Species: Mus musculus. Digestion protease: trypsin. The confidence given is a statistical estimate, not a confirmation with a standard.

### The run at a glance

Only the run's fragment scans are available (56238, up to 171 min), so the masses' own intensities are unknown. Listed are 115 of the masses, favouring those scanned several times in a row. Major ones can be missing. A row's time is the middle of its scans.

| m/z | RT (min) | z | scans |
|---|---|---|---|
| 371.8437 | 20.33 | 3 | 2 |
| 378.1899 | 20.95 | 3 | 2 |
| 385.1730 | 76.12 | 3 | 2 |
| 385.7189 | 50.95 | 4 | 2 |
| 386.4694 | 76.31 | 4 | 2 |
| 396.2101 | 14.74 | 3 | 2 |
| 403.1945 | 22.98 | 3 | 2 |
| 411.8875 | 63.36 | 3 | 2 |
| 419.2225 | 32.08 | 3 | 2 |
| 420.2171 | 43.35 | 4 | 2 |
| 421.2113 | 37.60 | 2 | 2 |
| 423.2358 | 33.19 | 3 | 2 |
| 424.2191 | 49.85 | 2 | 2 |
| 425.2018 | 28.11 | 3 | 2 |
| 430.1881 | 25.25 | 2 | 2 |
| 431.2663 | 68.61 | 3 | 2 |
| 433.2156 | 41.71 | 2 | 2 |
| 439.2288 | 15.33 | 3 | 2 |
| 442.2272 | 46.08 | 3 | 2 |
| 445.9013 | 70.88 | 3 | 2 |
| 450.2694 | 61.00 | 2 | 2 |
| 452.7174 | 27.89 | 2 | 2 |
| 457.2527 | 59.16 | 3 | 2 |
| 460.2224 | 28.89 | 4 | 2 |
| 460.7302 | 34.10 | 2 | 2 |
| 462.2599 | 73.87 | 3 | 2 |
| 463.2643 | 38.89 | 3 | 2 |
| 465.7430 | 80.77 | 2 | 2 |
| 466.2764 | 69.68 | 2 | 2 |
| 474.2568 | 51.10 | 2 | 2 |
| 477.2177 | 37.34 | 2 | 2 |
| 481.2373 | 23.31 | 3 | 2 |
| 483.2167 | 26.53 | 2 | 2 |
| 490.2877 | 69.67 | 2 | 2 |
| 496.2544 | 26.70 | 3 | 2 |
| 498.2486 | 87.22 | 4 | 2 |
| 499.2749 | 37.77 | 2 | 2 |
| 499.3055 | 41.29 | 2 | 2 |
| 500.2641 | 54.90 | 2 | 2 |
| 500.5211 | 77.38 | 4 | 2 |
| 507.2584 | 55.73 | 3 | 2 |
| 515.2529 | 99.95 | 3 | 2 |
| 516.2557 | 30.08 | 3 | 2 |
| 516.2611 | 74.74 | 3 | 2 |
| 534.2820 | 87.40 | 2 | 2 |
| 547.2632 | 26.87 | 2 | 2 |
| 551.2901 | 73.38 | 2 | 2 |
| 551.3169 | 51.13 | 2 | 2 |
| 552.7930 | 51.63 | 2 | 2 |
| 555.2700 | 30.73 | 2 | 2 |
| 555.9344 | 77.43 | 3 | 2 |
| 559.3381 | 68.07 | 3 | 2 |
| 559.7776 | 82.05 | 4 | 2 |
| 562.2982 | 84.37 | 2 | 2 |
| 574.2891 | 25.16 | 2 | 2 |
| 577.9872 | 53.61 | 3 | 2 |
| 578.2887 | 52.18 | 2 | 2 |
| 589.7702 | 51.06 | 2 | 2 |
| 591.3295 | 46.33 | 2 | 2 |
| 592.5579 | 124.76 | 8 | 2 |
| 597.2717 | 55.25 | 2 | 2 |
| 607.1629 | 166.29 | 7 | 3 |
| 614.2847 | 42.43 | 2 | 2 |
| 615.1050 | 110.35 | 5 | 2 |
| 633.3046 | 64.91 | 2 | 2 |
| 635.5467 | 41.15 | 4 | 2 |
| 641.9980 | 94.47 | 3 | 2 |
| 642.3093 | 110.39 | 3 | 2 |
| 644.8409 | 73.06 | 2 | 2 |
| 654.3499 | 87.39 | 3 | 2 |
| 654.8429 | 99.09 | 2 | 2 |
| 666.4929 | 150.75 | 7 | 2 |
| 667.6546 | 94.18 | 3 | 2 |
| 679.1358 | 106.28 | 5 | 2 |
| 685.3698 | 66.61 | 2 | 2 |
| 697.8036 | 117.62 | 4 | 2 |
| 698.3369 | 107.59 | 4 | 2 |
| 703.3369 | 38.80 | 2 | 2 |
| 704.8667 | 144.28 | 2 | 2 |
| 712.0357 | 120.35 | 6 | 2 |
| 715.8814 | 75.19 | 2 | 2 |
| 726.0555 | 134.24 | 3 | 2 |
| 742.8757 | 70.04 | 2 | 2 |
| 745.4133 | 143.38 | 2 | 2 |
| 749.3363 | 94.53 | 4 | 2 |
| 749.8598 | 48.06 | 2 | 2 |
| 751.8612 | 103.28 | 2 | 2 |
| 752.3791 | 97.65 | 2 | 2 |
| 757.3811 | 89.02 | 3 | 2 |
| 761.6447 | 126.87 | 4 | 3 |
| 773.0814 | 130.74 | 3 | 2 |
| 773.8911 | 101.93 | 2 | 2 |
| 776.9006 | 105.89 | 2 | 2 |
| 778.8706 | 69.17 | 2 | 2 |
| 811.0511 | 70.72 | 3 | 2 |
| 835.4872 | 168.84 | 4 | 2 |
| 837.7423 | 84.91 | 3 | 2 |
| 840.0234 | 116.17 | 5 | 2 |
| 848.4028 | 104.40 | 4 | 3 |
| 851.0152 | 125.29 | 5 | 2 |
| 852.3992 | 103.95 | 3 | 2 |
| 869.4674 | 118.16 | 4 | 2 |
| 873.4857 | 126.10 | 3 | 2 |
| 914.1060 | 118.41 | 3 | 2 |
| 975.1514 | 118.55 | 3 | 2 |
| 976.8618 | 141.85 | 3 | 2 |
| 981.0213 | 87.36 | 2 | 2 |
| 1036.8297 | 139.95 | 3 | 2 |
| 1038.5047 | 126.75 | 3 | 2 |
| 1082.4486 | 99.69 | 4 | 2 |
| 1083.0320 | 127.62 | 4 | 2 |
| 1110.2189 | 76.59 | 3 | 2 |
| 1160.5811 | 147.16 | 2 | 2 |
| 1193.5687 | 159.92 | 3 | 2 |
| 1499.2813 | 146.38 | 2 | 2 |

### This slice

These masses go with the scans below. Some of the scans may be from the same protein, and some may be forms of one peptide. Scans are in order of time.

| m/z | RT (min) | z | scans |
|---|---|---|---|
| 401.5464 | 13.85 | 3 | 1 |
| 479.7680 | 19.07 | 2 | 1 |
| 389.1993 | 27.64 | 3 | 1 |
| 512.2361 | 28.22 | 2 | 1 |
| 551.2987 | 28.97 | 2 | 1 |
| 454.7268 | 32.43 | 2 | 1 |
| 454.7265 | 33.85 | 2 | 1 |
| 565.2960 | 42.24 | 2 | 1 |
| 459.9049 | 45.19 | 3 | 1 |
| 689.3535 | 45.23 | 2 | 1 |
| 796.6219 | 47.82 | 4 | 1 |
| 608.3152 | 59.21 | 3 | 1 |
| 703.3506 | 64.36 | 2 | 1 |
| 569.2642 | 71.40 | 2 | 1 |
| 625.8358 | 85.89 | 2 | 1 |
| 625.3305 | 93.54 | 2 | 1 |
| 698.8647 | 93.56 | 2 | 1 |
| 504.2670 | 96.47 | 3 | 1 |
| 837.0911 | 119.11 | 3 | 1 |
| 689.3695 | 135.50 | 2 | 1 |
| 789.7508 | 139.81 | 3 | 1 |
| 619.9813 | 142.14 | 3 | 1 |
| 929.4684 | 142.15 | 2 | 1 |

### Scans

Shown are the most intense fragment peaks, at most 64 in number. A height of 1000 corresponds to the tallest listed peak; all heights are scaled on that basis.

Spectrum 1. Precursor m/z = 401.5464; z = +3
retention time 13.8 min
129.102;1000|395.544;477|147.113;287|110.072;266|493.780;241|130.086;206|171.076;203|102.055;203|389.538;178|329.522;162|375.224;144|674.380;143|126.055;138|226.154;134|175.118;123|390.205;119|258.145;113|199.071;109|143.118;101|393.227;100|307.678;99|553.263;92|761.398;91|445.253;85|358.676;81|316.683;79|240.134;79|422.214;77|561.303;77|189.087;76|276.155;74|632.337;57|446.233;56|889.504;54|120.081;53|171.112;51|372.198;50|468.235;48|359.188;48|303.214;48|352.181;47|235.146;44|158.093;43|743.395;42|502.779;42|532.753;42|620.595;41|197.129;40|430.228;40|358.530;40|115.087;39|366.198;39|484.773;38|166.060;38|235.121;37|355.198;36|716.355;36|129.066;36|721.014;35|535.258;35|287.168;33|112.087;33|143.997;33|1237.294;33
Ranked matches:
- ESPKEEKVEK (prob. 0.99)
Assignments: a1 (102.055); y1-H2O (129.102); y1-NH3 (130.086); y1 (147.113); a2 (189.087); b2-H2O (199.071); y2-H2O (258.145); y2 (276.155); y5-H2O++ (307.678); y5++ (316.683); y8+++ (329.522); internal-PKE (355.198); y9+++ (358.530); y6-H2O++ (372.198); y3 (375.224); precursor-H2O+++ (395.544); y7++ (445.253); y8-H2O++ (484.773); y8++ (493.780); b5-H2O (553.263); y6-H2O (743.395); y6 (761.398); y7 (889.504)

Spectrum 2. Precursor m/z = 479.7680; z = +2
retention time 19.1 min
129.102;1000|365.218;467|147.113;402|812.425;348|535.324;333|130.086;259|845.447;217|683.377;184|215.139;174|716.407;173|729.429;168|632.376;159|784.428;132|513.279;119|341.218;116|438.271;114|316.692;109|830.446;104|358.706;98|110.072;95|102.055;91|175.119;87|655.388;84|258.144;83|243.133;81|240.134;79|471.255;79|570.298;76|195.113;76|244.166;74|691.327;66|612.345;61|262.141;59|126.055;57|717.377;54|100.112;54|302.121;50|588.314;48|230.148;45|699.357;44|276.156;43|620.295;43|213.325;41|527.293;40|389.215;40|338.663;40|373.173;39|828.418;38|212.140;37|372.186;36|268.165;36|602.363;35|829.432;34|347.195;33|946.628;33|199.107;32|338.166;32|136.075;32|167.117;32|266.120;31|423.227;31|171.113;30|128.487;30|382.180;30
Ranked matches:
- LENRVAEK (prob. 0.99)
Assignments: immonium E (102.055); y1-H2O (129.102); y1-NH3 (130.086); y1 (147.113); a2 (215.139); b2 (243.133); y2-H2O (258.144); y2 (276.156); y3 (347.195); y6++ (358.706); y7++ (423.227); precursor-NH3++ (471.255); b4 (513.279); y5 (602.363); b5 (612.345); a6 (655.388); b6 (683.377); y6 (716.407); a7 (784.428); b7 (812.425); y7-NH3 (828.418); y7 (845.447)

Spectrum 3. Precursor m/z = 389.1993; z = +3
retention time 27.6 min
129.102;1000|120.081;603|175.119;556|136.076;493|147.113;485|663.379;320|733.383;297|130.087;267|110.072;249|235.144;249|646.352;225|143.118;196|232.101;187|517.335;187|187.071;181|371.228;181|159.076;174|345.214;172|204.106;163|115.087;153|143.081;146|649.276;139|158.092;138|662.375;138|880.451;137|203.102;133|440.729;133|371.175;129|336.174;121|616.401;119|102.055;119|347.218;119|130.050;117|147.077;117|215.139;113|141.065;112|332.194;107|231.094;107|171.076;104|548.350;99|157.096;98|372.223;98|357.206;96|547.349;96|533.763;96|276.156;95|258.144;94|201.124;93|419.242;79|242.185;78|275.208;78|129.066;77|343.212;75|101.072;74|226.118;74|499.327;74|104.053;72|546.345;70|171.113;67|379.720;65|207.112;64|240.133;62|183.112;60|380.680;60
Ranked matches:
- VGEFSGANKEK (prob. 0.99)
Assignments: immonium E (102.055); immonium F (120.081); a2 (129.102); y1-NH3 (130.087); y1 (147.113); b2 (157.096); a3 (258.144); y2 (276.156); y8++ (440.729); y10++ (533.763); y6 (646.352); y7 (733.383); y8 (880.451)

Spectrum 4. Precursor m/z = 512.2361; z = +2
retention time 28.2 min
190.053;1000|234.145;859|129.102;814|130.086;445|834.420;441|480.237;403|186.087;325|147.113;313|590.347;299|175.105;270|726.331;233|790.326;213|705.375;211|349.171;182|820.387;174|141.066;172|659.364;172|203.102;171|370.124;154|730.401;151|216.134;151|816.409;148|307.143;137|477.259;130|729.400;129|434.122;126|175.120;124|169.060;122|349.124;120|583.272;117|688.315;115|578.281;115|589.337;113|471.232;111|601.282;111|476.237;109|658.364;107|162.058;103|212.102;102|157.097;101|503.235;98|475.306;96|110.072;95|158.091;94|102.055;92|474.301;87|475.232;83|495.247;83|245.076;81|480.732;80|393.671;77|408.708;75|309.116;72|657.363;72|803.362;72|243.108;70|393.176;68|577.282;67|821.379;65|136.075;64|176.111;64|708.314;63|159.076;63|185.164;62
Ranked matches:
- (+42.01)-M(+15.99)EDIKDSK (prob. 0.99)
Assignments: immonium E (102.055); y1-H2O (129.102); y1-NH3 (130.086); y1 (147.113); a1 (162.058); b1 (190.053); y2-H2O (216.134); y2 (234.145); internal-ED (245.076); y3 (349.171); b3-CH4SO (370.124); y7-H2O++ (408.708); b3 (434.122); precursor-CH4SO++ (480.237); precursor-H2O++ (503.235); y5 (590.347); y6 (705.375); b6-CH4SO (726.331); b6 (790.326); y7-H2O (816.409); y7 (834.420)

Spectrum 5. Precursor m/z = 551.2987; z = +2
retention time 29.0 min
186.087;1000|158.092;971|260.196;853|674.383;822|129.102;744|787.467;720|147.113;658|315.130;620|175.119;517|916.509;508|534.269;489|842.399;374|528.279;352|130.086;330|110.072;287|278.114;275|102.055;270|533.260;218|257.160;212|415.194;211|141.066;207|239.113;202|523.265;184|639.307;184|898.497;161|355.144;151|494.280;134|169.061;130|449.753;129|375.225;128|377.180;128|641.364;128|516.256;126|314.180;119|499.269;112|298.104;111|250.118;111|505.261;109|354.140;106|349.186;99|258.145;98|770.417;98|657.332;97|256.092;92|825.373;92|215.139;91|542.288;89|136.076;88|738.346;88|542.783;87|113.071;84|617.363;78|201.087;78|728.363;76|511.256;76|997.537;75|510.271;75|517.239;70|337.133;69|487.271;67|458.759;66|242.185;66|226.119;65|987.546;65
Ranked matches:
- NAEIGNKDIK (prob. 0.99)
Assignments: immonium E (102.055); y1-H2O (129.102); y1-NH3 (130.086); y1 (147.113); a2 (158.092); b2-NH3 (169.061); b2 (186.087); internal-AE (201.087); y2-H2O (242.185); y2 (260.196); b3-NH3 (298.104); b3 (315.130); y3 (375.225); internal-GNKD (415.194); y8-H2O++ (449.753); y8++ (458.759); y9++ (494.280); precursor-H2O++ (542.288); precursor-NH3++ (542.783); y5 (617.363); y6 (674.383); y7 (787.467); b8-NH3 (825.373); b8 (842.399); y8-H2O (898.497); y8 (916.509); y9 (987.546)

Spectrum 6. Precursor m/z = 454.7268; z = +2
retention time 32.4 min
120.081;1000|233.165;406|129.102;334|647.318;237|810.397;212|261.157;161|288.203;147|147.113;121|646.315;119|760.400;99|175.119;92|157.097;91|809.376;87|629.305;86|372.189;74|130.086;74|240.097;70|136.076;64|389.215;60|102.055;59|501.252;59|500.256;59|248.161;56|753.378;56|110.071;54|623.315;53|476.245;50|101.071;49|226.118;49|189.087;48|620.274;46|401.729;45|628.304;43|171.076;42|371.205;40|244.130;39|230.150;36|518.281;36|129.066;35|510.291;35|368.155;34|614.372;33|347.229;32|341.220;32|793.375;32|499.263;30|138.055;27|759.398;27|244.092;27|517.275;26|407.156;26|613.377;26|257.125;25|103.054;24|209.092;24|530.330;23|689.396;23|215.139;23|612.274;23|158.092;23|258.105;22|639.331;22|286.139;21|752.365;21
Compared with scan 3, the neutral mass is about 257.14 Da lighter. Recurring here: that scan's b2 and y1. Shifted by that mass: that scan's y6 to 389.215 (y4 here), y7 to 476.245 (y5 here), y8 to 623.315 (y6 here).
Ranked matches:
- VGEFSGANK (prob. 0.99)
Assignments: internal-GA-CO (101.071); immonium E (102.055); immonium F (120.081); internal-GA (129.066); a2 (129.102); y1-NH3 (130.086); y1 (147.113); b2 (157.097); y2-NH3 (244.130); y2 (261.157); b3 (286.139); y4-H2O (371.205); y4-NH3 (372.189); y4 (389.215); y5 (476.245); y6 (623.315); y7 (752.365); y8 (809.376)
Looks chimeric with: VGNEYVTK/2 at m/z 455.24, with y2 (248.161); y3 (347.229); y4 (510.291); y5 (639.331); y6 (753.378); y7 (810.397)

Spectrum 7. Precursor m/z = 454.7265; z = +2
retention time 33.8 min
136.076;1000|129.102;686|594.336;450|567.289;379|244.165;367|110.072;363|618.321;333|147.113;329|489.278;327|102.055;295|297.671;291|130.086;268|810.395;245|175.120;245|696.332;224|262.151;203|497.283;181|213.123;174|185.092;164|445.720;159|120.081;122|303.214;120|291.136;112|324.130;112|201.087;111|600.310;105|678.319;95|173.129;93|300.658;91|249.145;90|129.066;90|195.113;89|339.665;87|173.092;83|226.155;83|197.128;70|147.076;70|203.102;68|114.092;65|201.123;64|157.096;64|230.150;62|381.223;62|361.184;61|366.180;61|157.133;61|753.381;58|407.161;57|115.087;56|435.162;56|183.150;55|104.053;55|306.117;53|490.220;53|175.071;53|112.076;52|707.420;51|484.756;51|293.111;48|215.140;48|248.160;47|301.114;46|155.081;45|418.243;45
Ranked matches:
- (+27.99)-IAEGEHPK (prob. 0.85)
Assignments: immonium E (102.055); immonium H (110.072); a1 (114.092); y1-H2O (129.102); y1-NH3 (130.086); y1 (147.113); b2-H2O (195.113); b2 (213.123); y2-H2O (226.155); y2 (244.165); internal-GEH-H2O (306.117); internal-GEH (324.130); y6-H2O++ (339.665); y3 (381.223); precursor-H2O++ (445.720); y5 (567.289); y6-H2O (678.319); y6 (696.332)

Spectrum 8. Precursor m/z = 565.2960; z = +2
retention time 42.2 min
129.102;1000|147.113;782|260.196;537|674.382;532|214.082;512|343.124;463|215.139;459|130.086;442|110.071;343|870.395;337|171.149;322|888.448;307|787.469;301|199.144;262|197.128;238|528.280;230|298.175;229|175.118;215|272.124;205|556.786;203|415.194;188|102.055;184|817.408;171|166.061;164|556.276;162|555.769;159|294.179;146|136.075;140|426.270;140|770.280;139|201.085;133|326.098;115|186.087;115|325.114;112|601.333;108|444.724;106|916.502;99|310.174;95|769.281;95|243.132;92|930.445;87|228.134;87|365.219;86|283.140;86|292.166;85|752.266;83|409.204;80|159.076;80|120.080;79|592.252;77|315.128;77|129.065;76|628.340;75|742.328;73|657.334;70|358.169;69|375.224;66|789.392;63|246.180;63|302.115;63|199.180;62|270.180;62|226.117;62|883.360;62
Against scan 5, this peptide measures about 27.99 Da heavier. Shared peaks include scan 5's y1, y2, y3, y6, y7 and y8. Shifted by that mass: scan 5's b2 to 214.082, b3 to 343.124, b8 to 870.395.
Ranked matches:
- (+27.99)-NAEIGNKDIK (prob. 0.80)
Assignments: immonium E (102.055); y1-H2O (129.102); y1-NH3 (130.086); y1 (147.113); a2 (186.087); b2 (214.082); y2 (260.196); a3 (315.128); b3-H2O (325.114); b3-NH3 (326.098); b3 (343.124); internal-NKD (358.169); y3 (375.224); internal-GNKD (415.194); precursor-NH3++ (556.786); y6 (674.382); y7 (787.469); b8 (870.395); y8 (916.502)

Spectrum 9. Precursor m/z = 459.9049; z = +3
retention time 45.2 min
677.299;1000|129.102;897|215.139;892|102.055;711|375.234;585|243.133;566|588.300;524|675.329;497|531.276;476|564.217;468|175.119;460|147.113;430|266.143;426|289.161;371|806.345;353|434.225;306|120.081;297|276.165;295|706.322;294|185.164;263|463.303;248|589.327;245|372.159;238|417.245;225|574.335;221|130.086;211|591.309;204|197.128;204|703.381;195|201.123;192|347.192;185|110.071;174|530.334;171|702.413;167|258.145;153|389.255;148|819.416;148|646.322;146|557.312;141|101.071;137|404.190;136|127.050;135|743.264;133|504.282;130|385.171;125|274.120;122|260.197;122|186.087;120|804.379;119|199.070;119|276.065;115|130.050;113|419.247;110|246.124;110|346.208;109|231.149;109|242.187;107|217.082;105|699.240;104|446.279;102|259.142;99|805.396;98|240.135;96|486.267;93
Ranked matches:
- KLFGQESGPSAEK (prob. 0.99)
Assignments: immonium Q (101.071); immonium E (102.055); immonium F (120.081); y1-H2O (129.102); y1-NH3 (130.086); y1 (147.113); b2 (242.187); y2-H2O (258.145); y5++ (266.143); y3 (347.192); internal-PSAE (385.171); b3 (389.255); y4 (434.225); b4 (446.279); y5 (531.276); b5-NH3 (557.312); b5 (574.335); y6 (588.300); y7 (675.329); b6 (703.381); y8 (804.379)

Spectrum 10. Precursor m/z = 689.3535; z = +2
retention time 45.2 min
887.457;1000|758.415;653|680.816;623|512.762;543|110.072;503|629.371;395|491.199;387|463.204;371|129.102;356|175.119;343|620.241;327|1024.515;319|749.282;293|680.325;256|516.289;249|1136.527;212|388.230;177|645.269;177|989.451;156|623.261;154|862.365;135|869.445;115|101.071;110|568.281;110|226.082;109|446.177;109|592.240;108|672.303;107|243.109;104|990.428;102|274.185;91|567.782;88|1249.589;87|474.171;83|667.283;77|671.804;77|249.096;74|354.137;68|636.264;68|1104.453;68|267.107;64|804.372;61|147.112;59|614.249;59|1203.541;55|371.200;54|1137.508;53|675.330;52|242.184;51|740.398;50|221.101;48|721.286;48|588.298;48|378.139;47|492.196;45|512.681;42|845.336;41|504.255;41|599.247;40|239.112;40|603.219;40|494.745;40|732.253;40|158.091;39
The same neutral mass as scan 9, in a different charge state and at about the same time. The peaks in common include that scan's b2, y1, y6, y7 and y8.
Ranked matches:
- KLFGQESGPSAEK (prob. 0.90)
Assignments: immonium Q (101.071); y1-H2O (129.102); y1 (147.112); b2 (242.184); y6 (588.298); y7 (675.330); y8 (804.372); y10 (989.451); y11 (1136.527); y12 (1249.589)

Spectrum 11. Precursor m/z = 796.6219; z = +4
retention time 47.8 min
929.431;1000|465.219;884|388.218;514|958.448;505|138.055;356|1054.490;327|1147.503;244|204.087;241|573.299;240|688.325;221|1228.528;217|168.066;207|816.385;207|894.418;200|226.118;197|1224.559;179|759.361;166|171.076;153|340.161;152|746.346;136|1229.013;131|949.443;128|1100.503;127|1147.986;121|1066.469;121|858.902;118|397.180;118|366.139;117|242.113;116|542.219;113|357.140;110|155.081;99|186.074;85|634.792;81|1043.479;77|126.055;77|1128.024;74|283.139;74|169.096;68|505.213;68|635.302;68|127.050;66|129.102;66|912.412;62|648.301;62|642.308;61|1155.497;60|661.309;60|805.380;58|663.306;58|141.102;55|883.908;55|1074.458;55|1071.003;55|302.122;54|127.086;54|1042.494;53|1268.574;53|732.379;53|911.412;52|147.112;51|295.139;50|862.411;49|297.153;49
Ranked matches: unknown

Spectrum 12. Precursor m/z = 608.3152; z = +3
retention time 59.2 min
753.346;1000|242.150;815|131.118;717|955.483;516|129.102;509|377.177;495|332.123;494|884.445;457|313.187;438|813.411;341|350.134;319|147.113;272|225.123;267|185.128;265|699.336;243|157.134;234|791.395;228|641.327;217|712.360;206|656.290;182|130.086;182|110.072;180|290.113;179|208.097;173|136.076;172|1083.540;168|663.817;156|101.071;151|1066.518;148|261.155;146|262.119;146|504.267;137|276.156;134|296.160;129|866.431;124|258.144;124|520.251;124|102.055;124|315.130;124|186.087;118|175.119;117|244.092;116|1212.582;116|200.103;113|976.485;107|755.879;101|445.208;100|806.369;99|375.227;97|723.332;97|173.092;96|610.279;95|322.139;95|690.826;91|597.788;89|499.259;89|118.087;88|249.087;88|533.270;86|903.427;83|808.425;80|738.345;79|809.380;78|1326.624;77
Ranked matches:
- LQALANEQAATAHEVEK (prob. 0.99)
Assignments: immonium Q (101.071); immonium E (102.055); immonium H (110.072); y1-H2O (129.102); y1-NH3 (130.086); y1 (147.113); internal-AL-CO (157.134); internal-AT (173.092); internal-AL (185.128); internal-AN (186.087); internal-QA (200.103); b2-NH3 (225.123); b2 (242.150); internal-NE (244.092); y2-H2O (258.144); y2 (276.156); b3-NH3 (296.160); b3 (313.187); internal-ANE (315.130); y3 (375.227); y4 (504.267); y10-H2O++ (533.270); y11-H2O++ (597.788); y5 (641.327); y12++ (663.817); y13-NH3++ (690.826); y13++ (699.336); y6 (712.360); y14++ (755.879); y15++ (791.395); y7 (813.411); y8-H2O (866.431); y8 (884.445); y9 (955.483); y10-NH3 (1066.518); y10 (1083.540); y11 (1212.582); y12 (1326.624)

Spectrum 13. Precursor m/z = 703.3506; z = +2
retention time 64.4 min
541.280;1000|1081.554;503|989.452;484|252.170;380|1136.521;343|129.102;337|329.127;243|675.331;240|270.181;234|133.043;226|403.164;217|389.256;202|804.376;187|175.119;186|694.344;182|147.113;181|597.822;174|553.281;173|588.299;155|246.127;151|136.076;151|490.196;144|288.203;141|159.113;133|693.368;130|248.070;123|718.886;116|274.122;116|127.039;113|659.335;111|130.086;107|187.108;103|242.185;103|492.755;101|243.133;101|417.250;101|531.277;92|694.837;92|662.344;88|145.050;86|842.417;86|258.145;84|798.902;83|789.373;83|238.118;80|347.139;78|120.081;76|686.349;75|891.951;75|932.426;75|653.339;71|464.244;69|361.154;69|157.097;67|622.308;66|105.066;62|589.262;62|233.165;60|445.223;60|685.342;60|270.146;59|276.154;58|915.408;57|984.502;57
Ranked matches:
- K(+27.99)LFGQESGPSAEK (prob. 0.50)
- (+27.99)-KLFGQESGPSAEK (prob. 0.40)
Assignments, taking the likeliest candidate: immonium F (120.081); a1 (129.102); y1-NH3 (130.086); y1 (147.113); a2 (242.185); b2-H2O (252.170); y2-H2O (258.145); b2 (270.181); y2 (276.154); a3 (389.256); b3 (417.250); y5 (531.277); y6 (588.299); y7 (675.331); precursor-H2O++ (694.344); precursor-NH3++ (694.837); y8 (804.376); y9-NH3 (915.408); y9 (932.426); y10 (989.452); y11 (1136.521)

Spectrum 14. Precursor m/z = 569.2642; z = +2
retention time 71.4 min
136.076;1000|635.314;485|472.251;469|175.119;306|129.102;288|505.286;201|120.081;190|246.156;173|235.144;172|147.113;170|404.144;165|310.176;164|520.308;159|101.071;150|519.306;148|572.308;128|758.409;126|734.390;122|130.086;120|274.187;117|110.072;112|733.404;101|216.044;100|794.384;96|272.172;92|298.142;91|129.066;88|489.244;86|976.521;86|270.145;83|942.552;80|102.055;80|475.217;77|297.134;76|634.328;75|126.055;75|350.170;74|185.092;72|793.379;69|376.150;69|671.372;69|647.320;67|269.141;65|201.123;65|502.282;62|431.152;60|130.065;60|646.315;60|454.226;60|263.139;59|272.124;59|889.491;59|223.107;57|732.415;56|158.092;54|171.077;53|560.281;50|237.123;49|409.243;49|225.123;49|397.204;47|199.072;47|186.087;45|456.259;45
Ranked matches:
- (-17.03)-QEYVYPEAR (prob. 0.99)
Assignments: immonium Q (101.071); immonium E (102.055); immonium Y (136.076); y1-NH3 (158.092); y1 (175.119); y2 (246.156); internal-PEA (298.142); a3 (376.150); b3 (404.144); y4 (472.251); y5 (635.314); y6 (734.390)
Looks chimeric with: ESYSVYVYK/2 at m/z 569.28, with y1 (147.113); y2 (310.176); y3 (409.243); y4 (572.308); y5 (671.372); y6 (758.409)

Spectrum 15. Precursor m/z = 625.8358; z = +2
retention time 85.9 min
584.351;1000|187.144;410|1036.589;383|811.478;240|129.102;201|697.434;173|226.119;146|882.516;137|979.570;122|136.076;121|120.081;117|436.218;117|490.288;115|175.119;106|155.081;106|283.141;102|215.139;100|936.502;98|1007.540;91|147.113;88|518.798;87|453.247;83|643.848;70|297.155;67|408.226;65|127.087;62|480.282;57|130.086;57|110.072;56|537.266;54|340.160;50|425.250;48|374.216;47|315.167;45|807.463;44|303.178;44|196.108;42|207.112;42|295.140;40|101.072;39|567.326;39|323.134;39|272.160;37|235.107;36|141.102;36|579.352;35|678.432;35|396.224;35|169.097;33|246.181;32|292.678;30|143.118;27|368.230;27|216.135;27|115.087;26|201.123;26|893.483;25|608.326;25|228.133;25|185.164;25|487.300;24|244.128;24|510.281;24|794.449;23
Ranked matches:
- (+27.99)-SKAEEVVSFVK (prob. 0.80)
- S(+27.99)KAEEVVSFVK (prob. 0.05)
Assignments, taking the likeliest candidate: immonium F (120.081); y1-H2O (129.102); y1-NH3 (130.086); y1 (147.113); a2 (216.135); b2-H2O (226.119); b2 (244.128); y2 (246.181); b3-H2O (297.155); b3 (315.167); y4 (480.282); y5 (579.352); y7 (807.463); y8 (936.502); y9 (1007.540)

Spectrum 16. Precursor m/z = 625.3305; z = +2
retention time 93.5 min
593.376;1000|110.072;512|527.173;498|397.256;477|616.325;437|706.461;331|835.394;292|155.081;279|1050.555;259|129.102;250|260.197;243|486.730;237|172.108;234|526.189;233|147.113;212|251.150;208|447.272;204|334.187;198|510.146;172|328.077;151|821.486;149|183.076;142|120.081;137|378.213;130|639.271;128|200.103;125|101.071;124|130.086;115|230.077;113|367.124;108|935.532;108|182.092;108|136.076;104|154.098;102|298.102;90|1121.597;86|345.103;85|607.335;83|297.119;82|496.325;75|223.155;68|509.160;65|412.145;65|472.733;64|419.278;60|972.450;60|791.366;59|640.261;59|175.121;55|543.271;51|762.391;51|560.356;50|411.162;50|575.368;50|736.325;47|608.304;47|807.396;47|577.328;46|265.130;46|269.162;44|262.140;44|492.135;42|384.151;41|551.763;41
Ranked matches:
- QADNDLPVHLK (prob. 0.99)
Assignments: a1 (101.071); immonium H (110.072); y1-H2O (129.102); y1-NH3 (130.086); y1 (147.113); a2 (172.108); b2-H2O (182.092); b2-NH3 (183.076); b2 (200.103); internal-HL-CO (223.155); internal-DN (230.077); internal-HL (251.150); y2 (260.197); b3-H2O (297.119); b3-NH3 (298.102); internal-PVH (334.187); internal-DND (345.103); y3 (397.256); b4-H2O (411.162); b4-NH3 (412.145); internal-LPVH (447.272); b9-H2O++ (486.730); y4 (496.325); b5-H2O (526.189); b5-NH3 (527.173); b10-H2O++ (543.271); y5 (593.376); precursor-H2O++ (616.325); b6-H2O (639.271); b6-NH3 (640.261); y6 (706.461); b7-H2O (736.325); y7 (821.486); b8-H2O (835.394); y8 (935.532); b9-H2O (972.450); y9 (1050.555); y10 (1121.597)

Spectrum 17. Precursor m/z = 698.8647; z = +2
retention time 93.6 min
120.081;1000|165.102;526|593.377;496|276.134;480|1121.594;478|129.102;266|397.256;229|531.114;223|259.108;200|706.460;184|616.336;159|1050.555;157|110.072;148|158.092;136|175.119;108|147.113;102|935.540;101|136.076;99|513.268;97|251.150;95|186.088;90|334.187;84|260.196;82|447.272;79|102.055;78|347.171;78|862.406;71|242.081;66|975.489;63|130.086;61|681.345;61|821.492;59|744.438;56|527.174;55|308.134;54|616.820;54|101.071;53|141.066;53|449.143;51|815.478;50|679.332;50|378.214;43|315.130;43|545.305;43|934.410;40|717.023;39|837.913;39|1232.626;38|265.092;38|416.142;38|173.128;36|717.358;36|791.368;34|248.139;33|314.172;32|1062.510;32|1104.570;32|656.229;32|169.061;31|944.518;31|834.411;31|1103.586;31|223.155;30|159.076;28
Relative to scan 16, the neutral mass is about 147.07 Da heavier. Shared peaks include that scan's y1, y2, y3, y5, y6, y7, y9 and y10. Shifted by that mass: that scan's b2 to 347.171 (b3 here).
Ranked matches:
- FQADNDLPVHLK (prob. 0.99)
Assignments: immonium Q (101.071); immonium H (110.072); immonium F (120.081); y1-H2O (129.102); y1-NH3 (130.086); y1 (147.113); internal-HL-CO (223.155); a2 (248.139); internal-HL (251.150); b2-NH3 (259.108); y2 (260.196); b2 (276.134); internal-QAD (315.130); internal-PVH (334.187); b3 (347.171); y3 (397.256); internal-ADND (416.142); internal-LPVH (447.272); y5 (593.377); y11-NH3++ (616.820); y6 (706.460); y7 (821.492); y9 (1050.555); y10-H2O (1103.586); y10-NH3 (1104.570); y10 (1121.594)

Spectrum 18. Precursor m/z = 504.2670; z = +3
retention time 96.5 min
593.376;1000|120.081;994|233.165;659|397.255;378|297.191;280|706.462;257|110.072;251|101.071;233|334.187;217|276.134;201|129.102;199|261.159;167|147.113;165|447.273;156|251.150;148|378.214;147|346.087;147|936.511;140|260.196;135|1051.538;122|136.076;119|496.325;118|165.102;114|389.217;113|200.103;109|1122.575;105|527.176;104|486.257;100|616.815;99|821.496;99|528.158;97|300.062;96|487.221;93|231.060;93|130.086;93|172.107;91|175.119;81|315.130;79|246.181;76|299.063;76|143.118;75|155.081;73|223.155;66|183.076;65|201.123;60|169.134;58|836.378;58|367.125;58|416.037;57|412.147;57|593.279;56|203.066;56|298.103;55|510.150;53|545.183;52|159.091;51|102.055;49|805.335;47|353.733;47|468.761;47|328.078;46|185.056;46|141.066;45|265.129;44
Against scan 17, this peptide measures about 114.06 Da heavier. Recurring here: scan 17's y1, y2, y3, y5 and y6.
Ranked matches:
- LFQADN(+0.98)DLPVHLK (prob. 0.98)
Assignments: immonium Q (101.071); immonium H (110.072); immonium F (120.081); y1-H2O (129.102); y1-NH3 (130.086); y1 (147.113); internal-QA-CO (172.107); internal-QA (200.103); internal-DN(+0.98)-CO (203.066); internal-HL-CO (223.155); internal-DN(+0.98) (231.060); a2 (233.165); internal-HL (251.150); y2 (260.196); b2 (261.159); internal-FQ (276.134); y5++ (297.191); internal-QAD (315.130); internal-PVH (334.187); internal-DN(+0.98)D (346.087); y6++ (353.733); b3 (389.217); y3 (397.255); internal-LPVH (447.273); y8++ (468.761); y4 (496.325); y5 (593.376); y11-H2O++ (616.815); y6 (706.462); b7 (805.335); y8 (936.511); y9 (1051.538); y10 (1122.575)

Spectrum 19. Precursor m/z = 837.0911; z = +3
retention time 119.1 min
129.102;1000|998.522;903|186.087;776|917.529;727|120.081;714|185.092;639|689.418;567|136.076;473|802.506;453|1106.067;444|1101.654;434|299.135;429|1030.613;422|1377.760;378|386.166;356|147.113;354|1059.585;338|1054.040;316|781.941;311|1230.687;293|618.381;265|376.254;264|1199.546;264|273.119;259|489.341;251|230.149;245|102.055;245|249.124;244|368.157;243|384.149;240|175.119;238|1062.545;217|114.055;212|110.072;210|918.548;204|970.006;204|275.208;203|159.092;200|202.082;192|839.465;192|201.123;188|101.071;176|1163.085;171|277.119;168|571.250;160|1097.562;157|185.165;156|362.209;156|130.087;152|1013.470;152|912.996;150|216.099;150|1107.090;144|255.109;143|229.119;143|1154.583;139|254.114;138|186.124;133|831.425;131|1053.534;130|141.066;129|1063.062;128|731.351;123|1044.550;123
Ranked matches:
- (+42.01)-AANSQGNFDGKFEALDLAELTKK (prob. 0.99)
Assignments: immonium Q (101.071); immonium E (102.055); b1 (114.055); immonium F (120.081); y1-H2O (129.102); y1-NH3 (130.087); y1 (147.113); b2 (185.092); internal-AN (186.087); internal-GK (186.124); internal-LD-CO (201.123); internal-NS (202.082); internal-SQ (216.099); internal-LD (229.119); internal-TK (230.149); internal-FE-CO (249.124); internal-ANS-H2O (255.109); internal-ANS (273.119); y2 (275.208); internal-FE (277.119); b3 (299.135); b4-H2O (368.157); y3 (376.254); b4 (386.166); y4 (489.341); b6 (571.250); y5 (618.381); y6 (689.418); y14++ (781.941); y7 (802.506); y15++ (839.465); y16++ (912.996); y8 (917.529); y17++ (970.006); y18++ (998.522); y9 (1030.613); y19-H2O++ (1053.534); y19-NH3++ (1054.040); y19++ (1062.545); y20-NH3++ (1097.562); y10 (1101.654); y20++ (1106.067); y21-NH3++ (1154.583); y21++ (1163.085); y11 (1230.687); y12 (1377.760)

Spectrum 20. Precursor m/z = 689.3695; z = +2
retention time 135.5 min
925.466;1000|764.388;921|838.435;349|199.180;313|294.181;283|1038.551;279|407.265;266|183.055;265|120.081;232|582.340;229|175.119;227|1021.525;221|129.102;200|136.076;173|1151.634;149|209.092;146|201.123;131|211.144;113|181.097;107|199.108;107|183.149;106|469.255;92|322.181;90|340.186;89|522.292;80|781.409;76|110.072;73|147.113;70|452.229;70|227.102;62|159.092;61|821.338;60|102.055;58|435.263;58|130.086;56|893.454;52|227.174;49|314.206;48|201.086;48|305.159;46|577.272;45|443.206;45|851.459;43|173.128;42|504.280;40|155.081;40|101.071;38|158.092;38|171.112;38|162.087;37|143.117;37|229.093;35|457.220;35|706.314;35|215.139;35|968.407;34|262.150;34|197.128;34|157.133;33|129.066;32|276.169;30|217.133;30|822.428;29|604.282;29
Ranked matches: not identified

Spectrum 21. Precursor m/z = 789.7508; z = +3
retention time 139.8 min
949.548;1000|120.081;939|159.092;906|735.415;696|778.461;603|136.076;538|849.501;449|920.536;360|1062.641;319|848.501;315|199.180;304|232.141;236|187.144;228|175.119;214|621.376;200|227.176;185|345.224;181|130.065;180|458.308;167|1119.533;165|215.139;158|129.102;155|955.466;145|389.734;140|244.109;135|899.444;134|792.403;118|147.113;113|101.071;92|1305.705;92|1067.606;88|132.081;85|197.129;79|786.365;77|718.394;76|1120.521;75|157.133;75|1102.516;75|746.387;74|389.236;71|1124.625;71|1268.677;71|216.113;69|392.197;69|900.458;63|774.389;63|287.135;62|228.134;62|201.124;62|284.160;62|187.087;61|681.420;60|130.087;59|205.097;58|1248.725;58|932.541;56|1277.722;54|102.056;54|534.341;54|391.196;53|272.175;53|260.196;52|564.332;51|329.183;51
Ranked matches:
- IITGQEEGAYGWITINYLLGR (prob. 0.99)
Assignments: immonium Q (101.071); immonium E (102.056); immonium Y (136.076); immonium W (159.092); y1 (175.119); internal-IT-CO (187.144); internal-IT-H2O (197.129); a2 (199.180); internal-IT (215.139); internal-GW-CO (216.113); b2 (227.176); internal-IN (228.134); y2 (232.141); internal-GW (244.109); internal-TGQ (287.135); internal-TIN (329.183); y3 (345.224); internal-INY (391.196); y4 (458.308); y5 (621.376); y6-NH3 (718.394); y6 (735.415); y7 (848.501); b9 (899.444); y8 (949.548); y9 (1062.641); b11-NH3 (1102.516); b11 (1119.533)
Looks chimeric with: LLAM(+15.99)M(+15.99)TVYFGSGFAAPFFIVR/3 at m/z 790.74, with y4 (534.341); y6 (778.461); b7 (792.403); y7 (849.501); y8 (920.536); b8 (955.466); y9 (1067.606); y10 (1124.625); y12 (1268.677)

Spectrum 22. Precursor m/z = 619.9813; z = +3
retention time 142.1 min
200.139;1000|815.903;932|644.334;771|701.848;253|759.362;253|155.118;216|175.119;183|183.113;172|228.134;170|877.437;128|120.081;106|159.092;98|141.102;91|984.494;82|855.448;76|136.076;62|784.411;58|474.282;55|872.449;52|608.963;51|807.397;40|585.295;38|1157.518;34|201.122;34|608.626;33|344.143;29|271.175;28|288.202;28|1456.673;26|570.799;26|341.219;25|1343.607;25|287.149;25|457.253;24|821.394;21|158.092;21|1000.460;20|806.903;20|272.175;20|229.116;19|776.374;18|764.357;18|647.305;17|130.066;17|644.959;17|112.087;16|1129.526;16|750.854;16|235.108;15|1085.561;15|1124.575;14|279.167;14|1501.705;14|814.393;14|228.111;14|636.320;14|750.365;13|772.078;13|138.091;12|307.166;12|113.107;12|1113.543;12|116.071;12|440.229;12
Ranked matches:
- NILDDFREAYFWLR (prob. 0.99)
Assignments: immonium R-NH3 (112.087); immonium F (120.081); immonium Y (136.076); y1-NH3 (158.092); immonium W (159.092); y1 (175.119); a2 (200.139); internal-LD-CO (201.122); b2 (228.134); internal-LD (229.116); internal-AY (235.108); y2-NH3 (271.175); y2 (288.202); b3 (341.219); internal-LDD (344.143); y3-NH3 (457.253); y3 (474.282); y8++ (570.799); y9++ (644.334); y10++ (701.848); y11-NH3++ (750.854); y11++ (759.362); y5 (784.411); y12-H2O++ (806.903); y12-NH3++ (807.397); y12++ (815.903); y6 (855.448); y13++ (872.449); y7 (984.494)

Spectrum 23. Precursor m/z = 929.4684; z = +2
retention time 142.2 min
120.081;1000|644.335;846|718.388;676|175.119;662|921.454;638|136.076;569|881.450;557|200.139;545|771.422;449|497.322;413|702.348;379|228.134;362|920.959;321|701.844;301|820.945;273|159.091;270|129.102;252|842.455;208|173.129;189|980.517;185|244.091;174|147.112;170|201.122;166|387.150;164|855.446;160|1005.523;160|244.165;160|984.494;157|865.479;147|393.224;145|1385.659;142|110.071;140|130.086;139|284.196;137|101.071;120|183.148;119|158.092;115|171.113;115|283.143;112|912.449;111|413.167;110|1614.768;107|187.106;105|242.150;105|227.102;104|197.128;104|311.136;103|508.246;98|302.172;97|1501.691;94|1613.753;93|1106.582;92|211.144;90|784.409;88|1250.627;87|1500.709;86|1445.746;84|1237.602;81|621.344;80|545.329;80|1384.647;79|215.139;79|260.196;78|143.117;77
The same neutral mass as scan 22, at another charge and at about the same time. Recurring here: that scan's b2, y1, y5, y6, y7, y9++ and y10++.
Ranked matches:
- NILDDFREAYFWLR (prob. 0.99)
Assignments: immonium F (120.081); immonium Y (136.076); y1-NH3 (158.092); immonium W (159.091); y1 (175.119); a2 (200.139); b2 (228.134); internal-YF-CO (283.143); internal-YF (311.136); y4 (621.344); y9++ (644.335); y10++ (701.844); y10++ isotope (702.348); y5 (784.409); y6 (855.446); precursor-NH3++ (920.959); precursor-NH3++ isotope (921.454); y7 (984.494); b10 (1237.602); b11 (1384.647); y10-NH3 (1385.659); y11-NH3 (1500.709); y12-NH3 (1613.753); y12-NH3 isotope (1614.768)

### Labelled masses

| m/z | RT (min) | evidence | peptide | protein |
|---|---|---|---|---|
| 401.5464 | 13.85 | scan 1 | ESPKEEKVEK | Nefm |
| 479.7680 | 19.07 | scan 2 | LENRVAEK | Cox7a1 |
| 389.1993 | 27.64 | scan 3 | VGEFSGANKEK | Txn |
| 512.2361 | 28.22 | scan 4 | (+42.01)-M(+15.99)EDIKDSK | Entpd1 |
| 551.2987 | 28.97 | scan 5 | NAEIGNKDIK | Stt3b |
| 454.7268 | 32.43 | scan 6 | VGEFSGANK | Txn |
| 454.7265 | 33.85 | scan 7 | (+27.99)-IAEGEHPK | Stt3b |
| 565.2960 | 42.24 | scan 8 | (+27.99)-NAEIGNKDIK (uncertain) | Stt3b, if the peptide is right |
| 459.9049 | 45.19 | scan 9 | KLFGQESGPSAEK | Fundc2 |
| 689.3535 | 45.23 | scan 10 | KLFGQESGPSAEK | Fundc2 |
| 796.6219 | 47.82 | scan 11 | unknown | - |
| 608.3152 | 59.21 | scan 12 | LQALANEQAATAHEVEK | a variant or close relative of Ktn1 |
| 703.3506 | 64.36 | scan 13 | K(+27.99)LFGQESGPSAEK (site uncertain) | Fundc2 |
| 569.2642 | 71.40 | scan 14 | (-17.03)-QEYVYPEAR | Mcu |
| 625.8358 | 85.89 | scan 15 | (+27.99)-SKAEEVVSFVK (site uncertain) | Fundc2 |
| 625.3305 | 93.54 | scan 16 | QADNDLPVHLK | Cox7a1 |
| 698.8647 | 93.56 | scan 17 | FQADNDLPVHLK | Cox7a1 |
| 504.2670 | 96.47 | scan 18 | LFQADN(+0.98)DLPVHLK | Cox7a1 |
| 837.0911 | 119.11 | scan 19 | (+42.01)-AANSQGNFDGKFEALDLAELTKK | Fundc2 |
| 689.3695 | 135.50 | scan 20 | unknown | - |
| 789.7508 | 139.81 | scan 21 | IITGQEEGAYGWITINYLLGR | Entpd1 |
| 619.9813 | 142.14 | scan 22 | NILDDFREAYFWLR | Stt3b |
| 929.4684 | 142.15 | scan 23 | NILDDFREAYFWLR | Stt3b |

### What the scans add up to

- Scans 2, 16, 17 and 18: 4 peptides of Cytochrome c oxidase subunit 7A1, mitochondrial (Cox7a1, P56392). These scans cover residues 22-29 and 32-44 of its 80 residues.
- Scans 3 and 6: 2 peptides of Thioredoxin (Txn, P10639). These scans cover residues 86-96 of its 105 residues.
- Scans 4 and 21: 2 peptides of Ectonucleoside triphosphate diphosphohydrolase 1 (Entpd1, P55772). These scans cover residues 1-8 and 168-188 of its 510 residues.
- Scans 5, 7, 22 and 23: 3 peptides of Dolichyl-diphosphooligosaccharide--protein glycosyltransferase subunit STT3B (Stt3b, Q3TDQ1). These scans cover residues 576-589, 678-685 and 740-749 of its 823 residues. Scan 8 may belong here too.
- Scans 9, 10, 13, 15 and 19: 3 peptides of FUN14 domain-containing protein 2 (Fundc2, Q9D6K8). These scans cover residues 2-24, 30-42 and 122-132 of its 151 residues.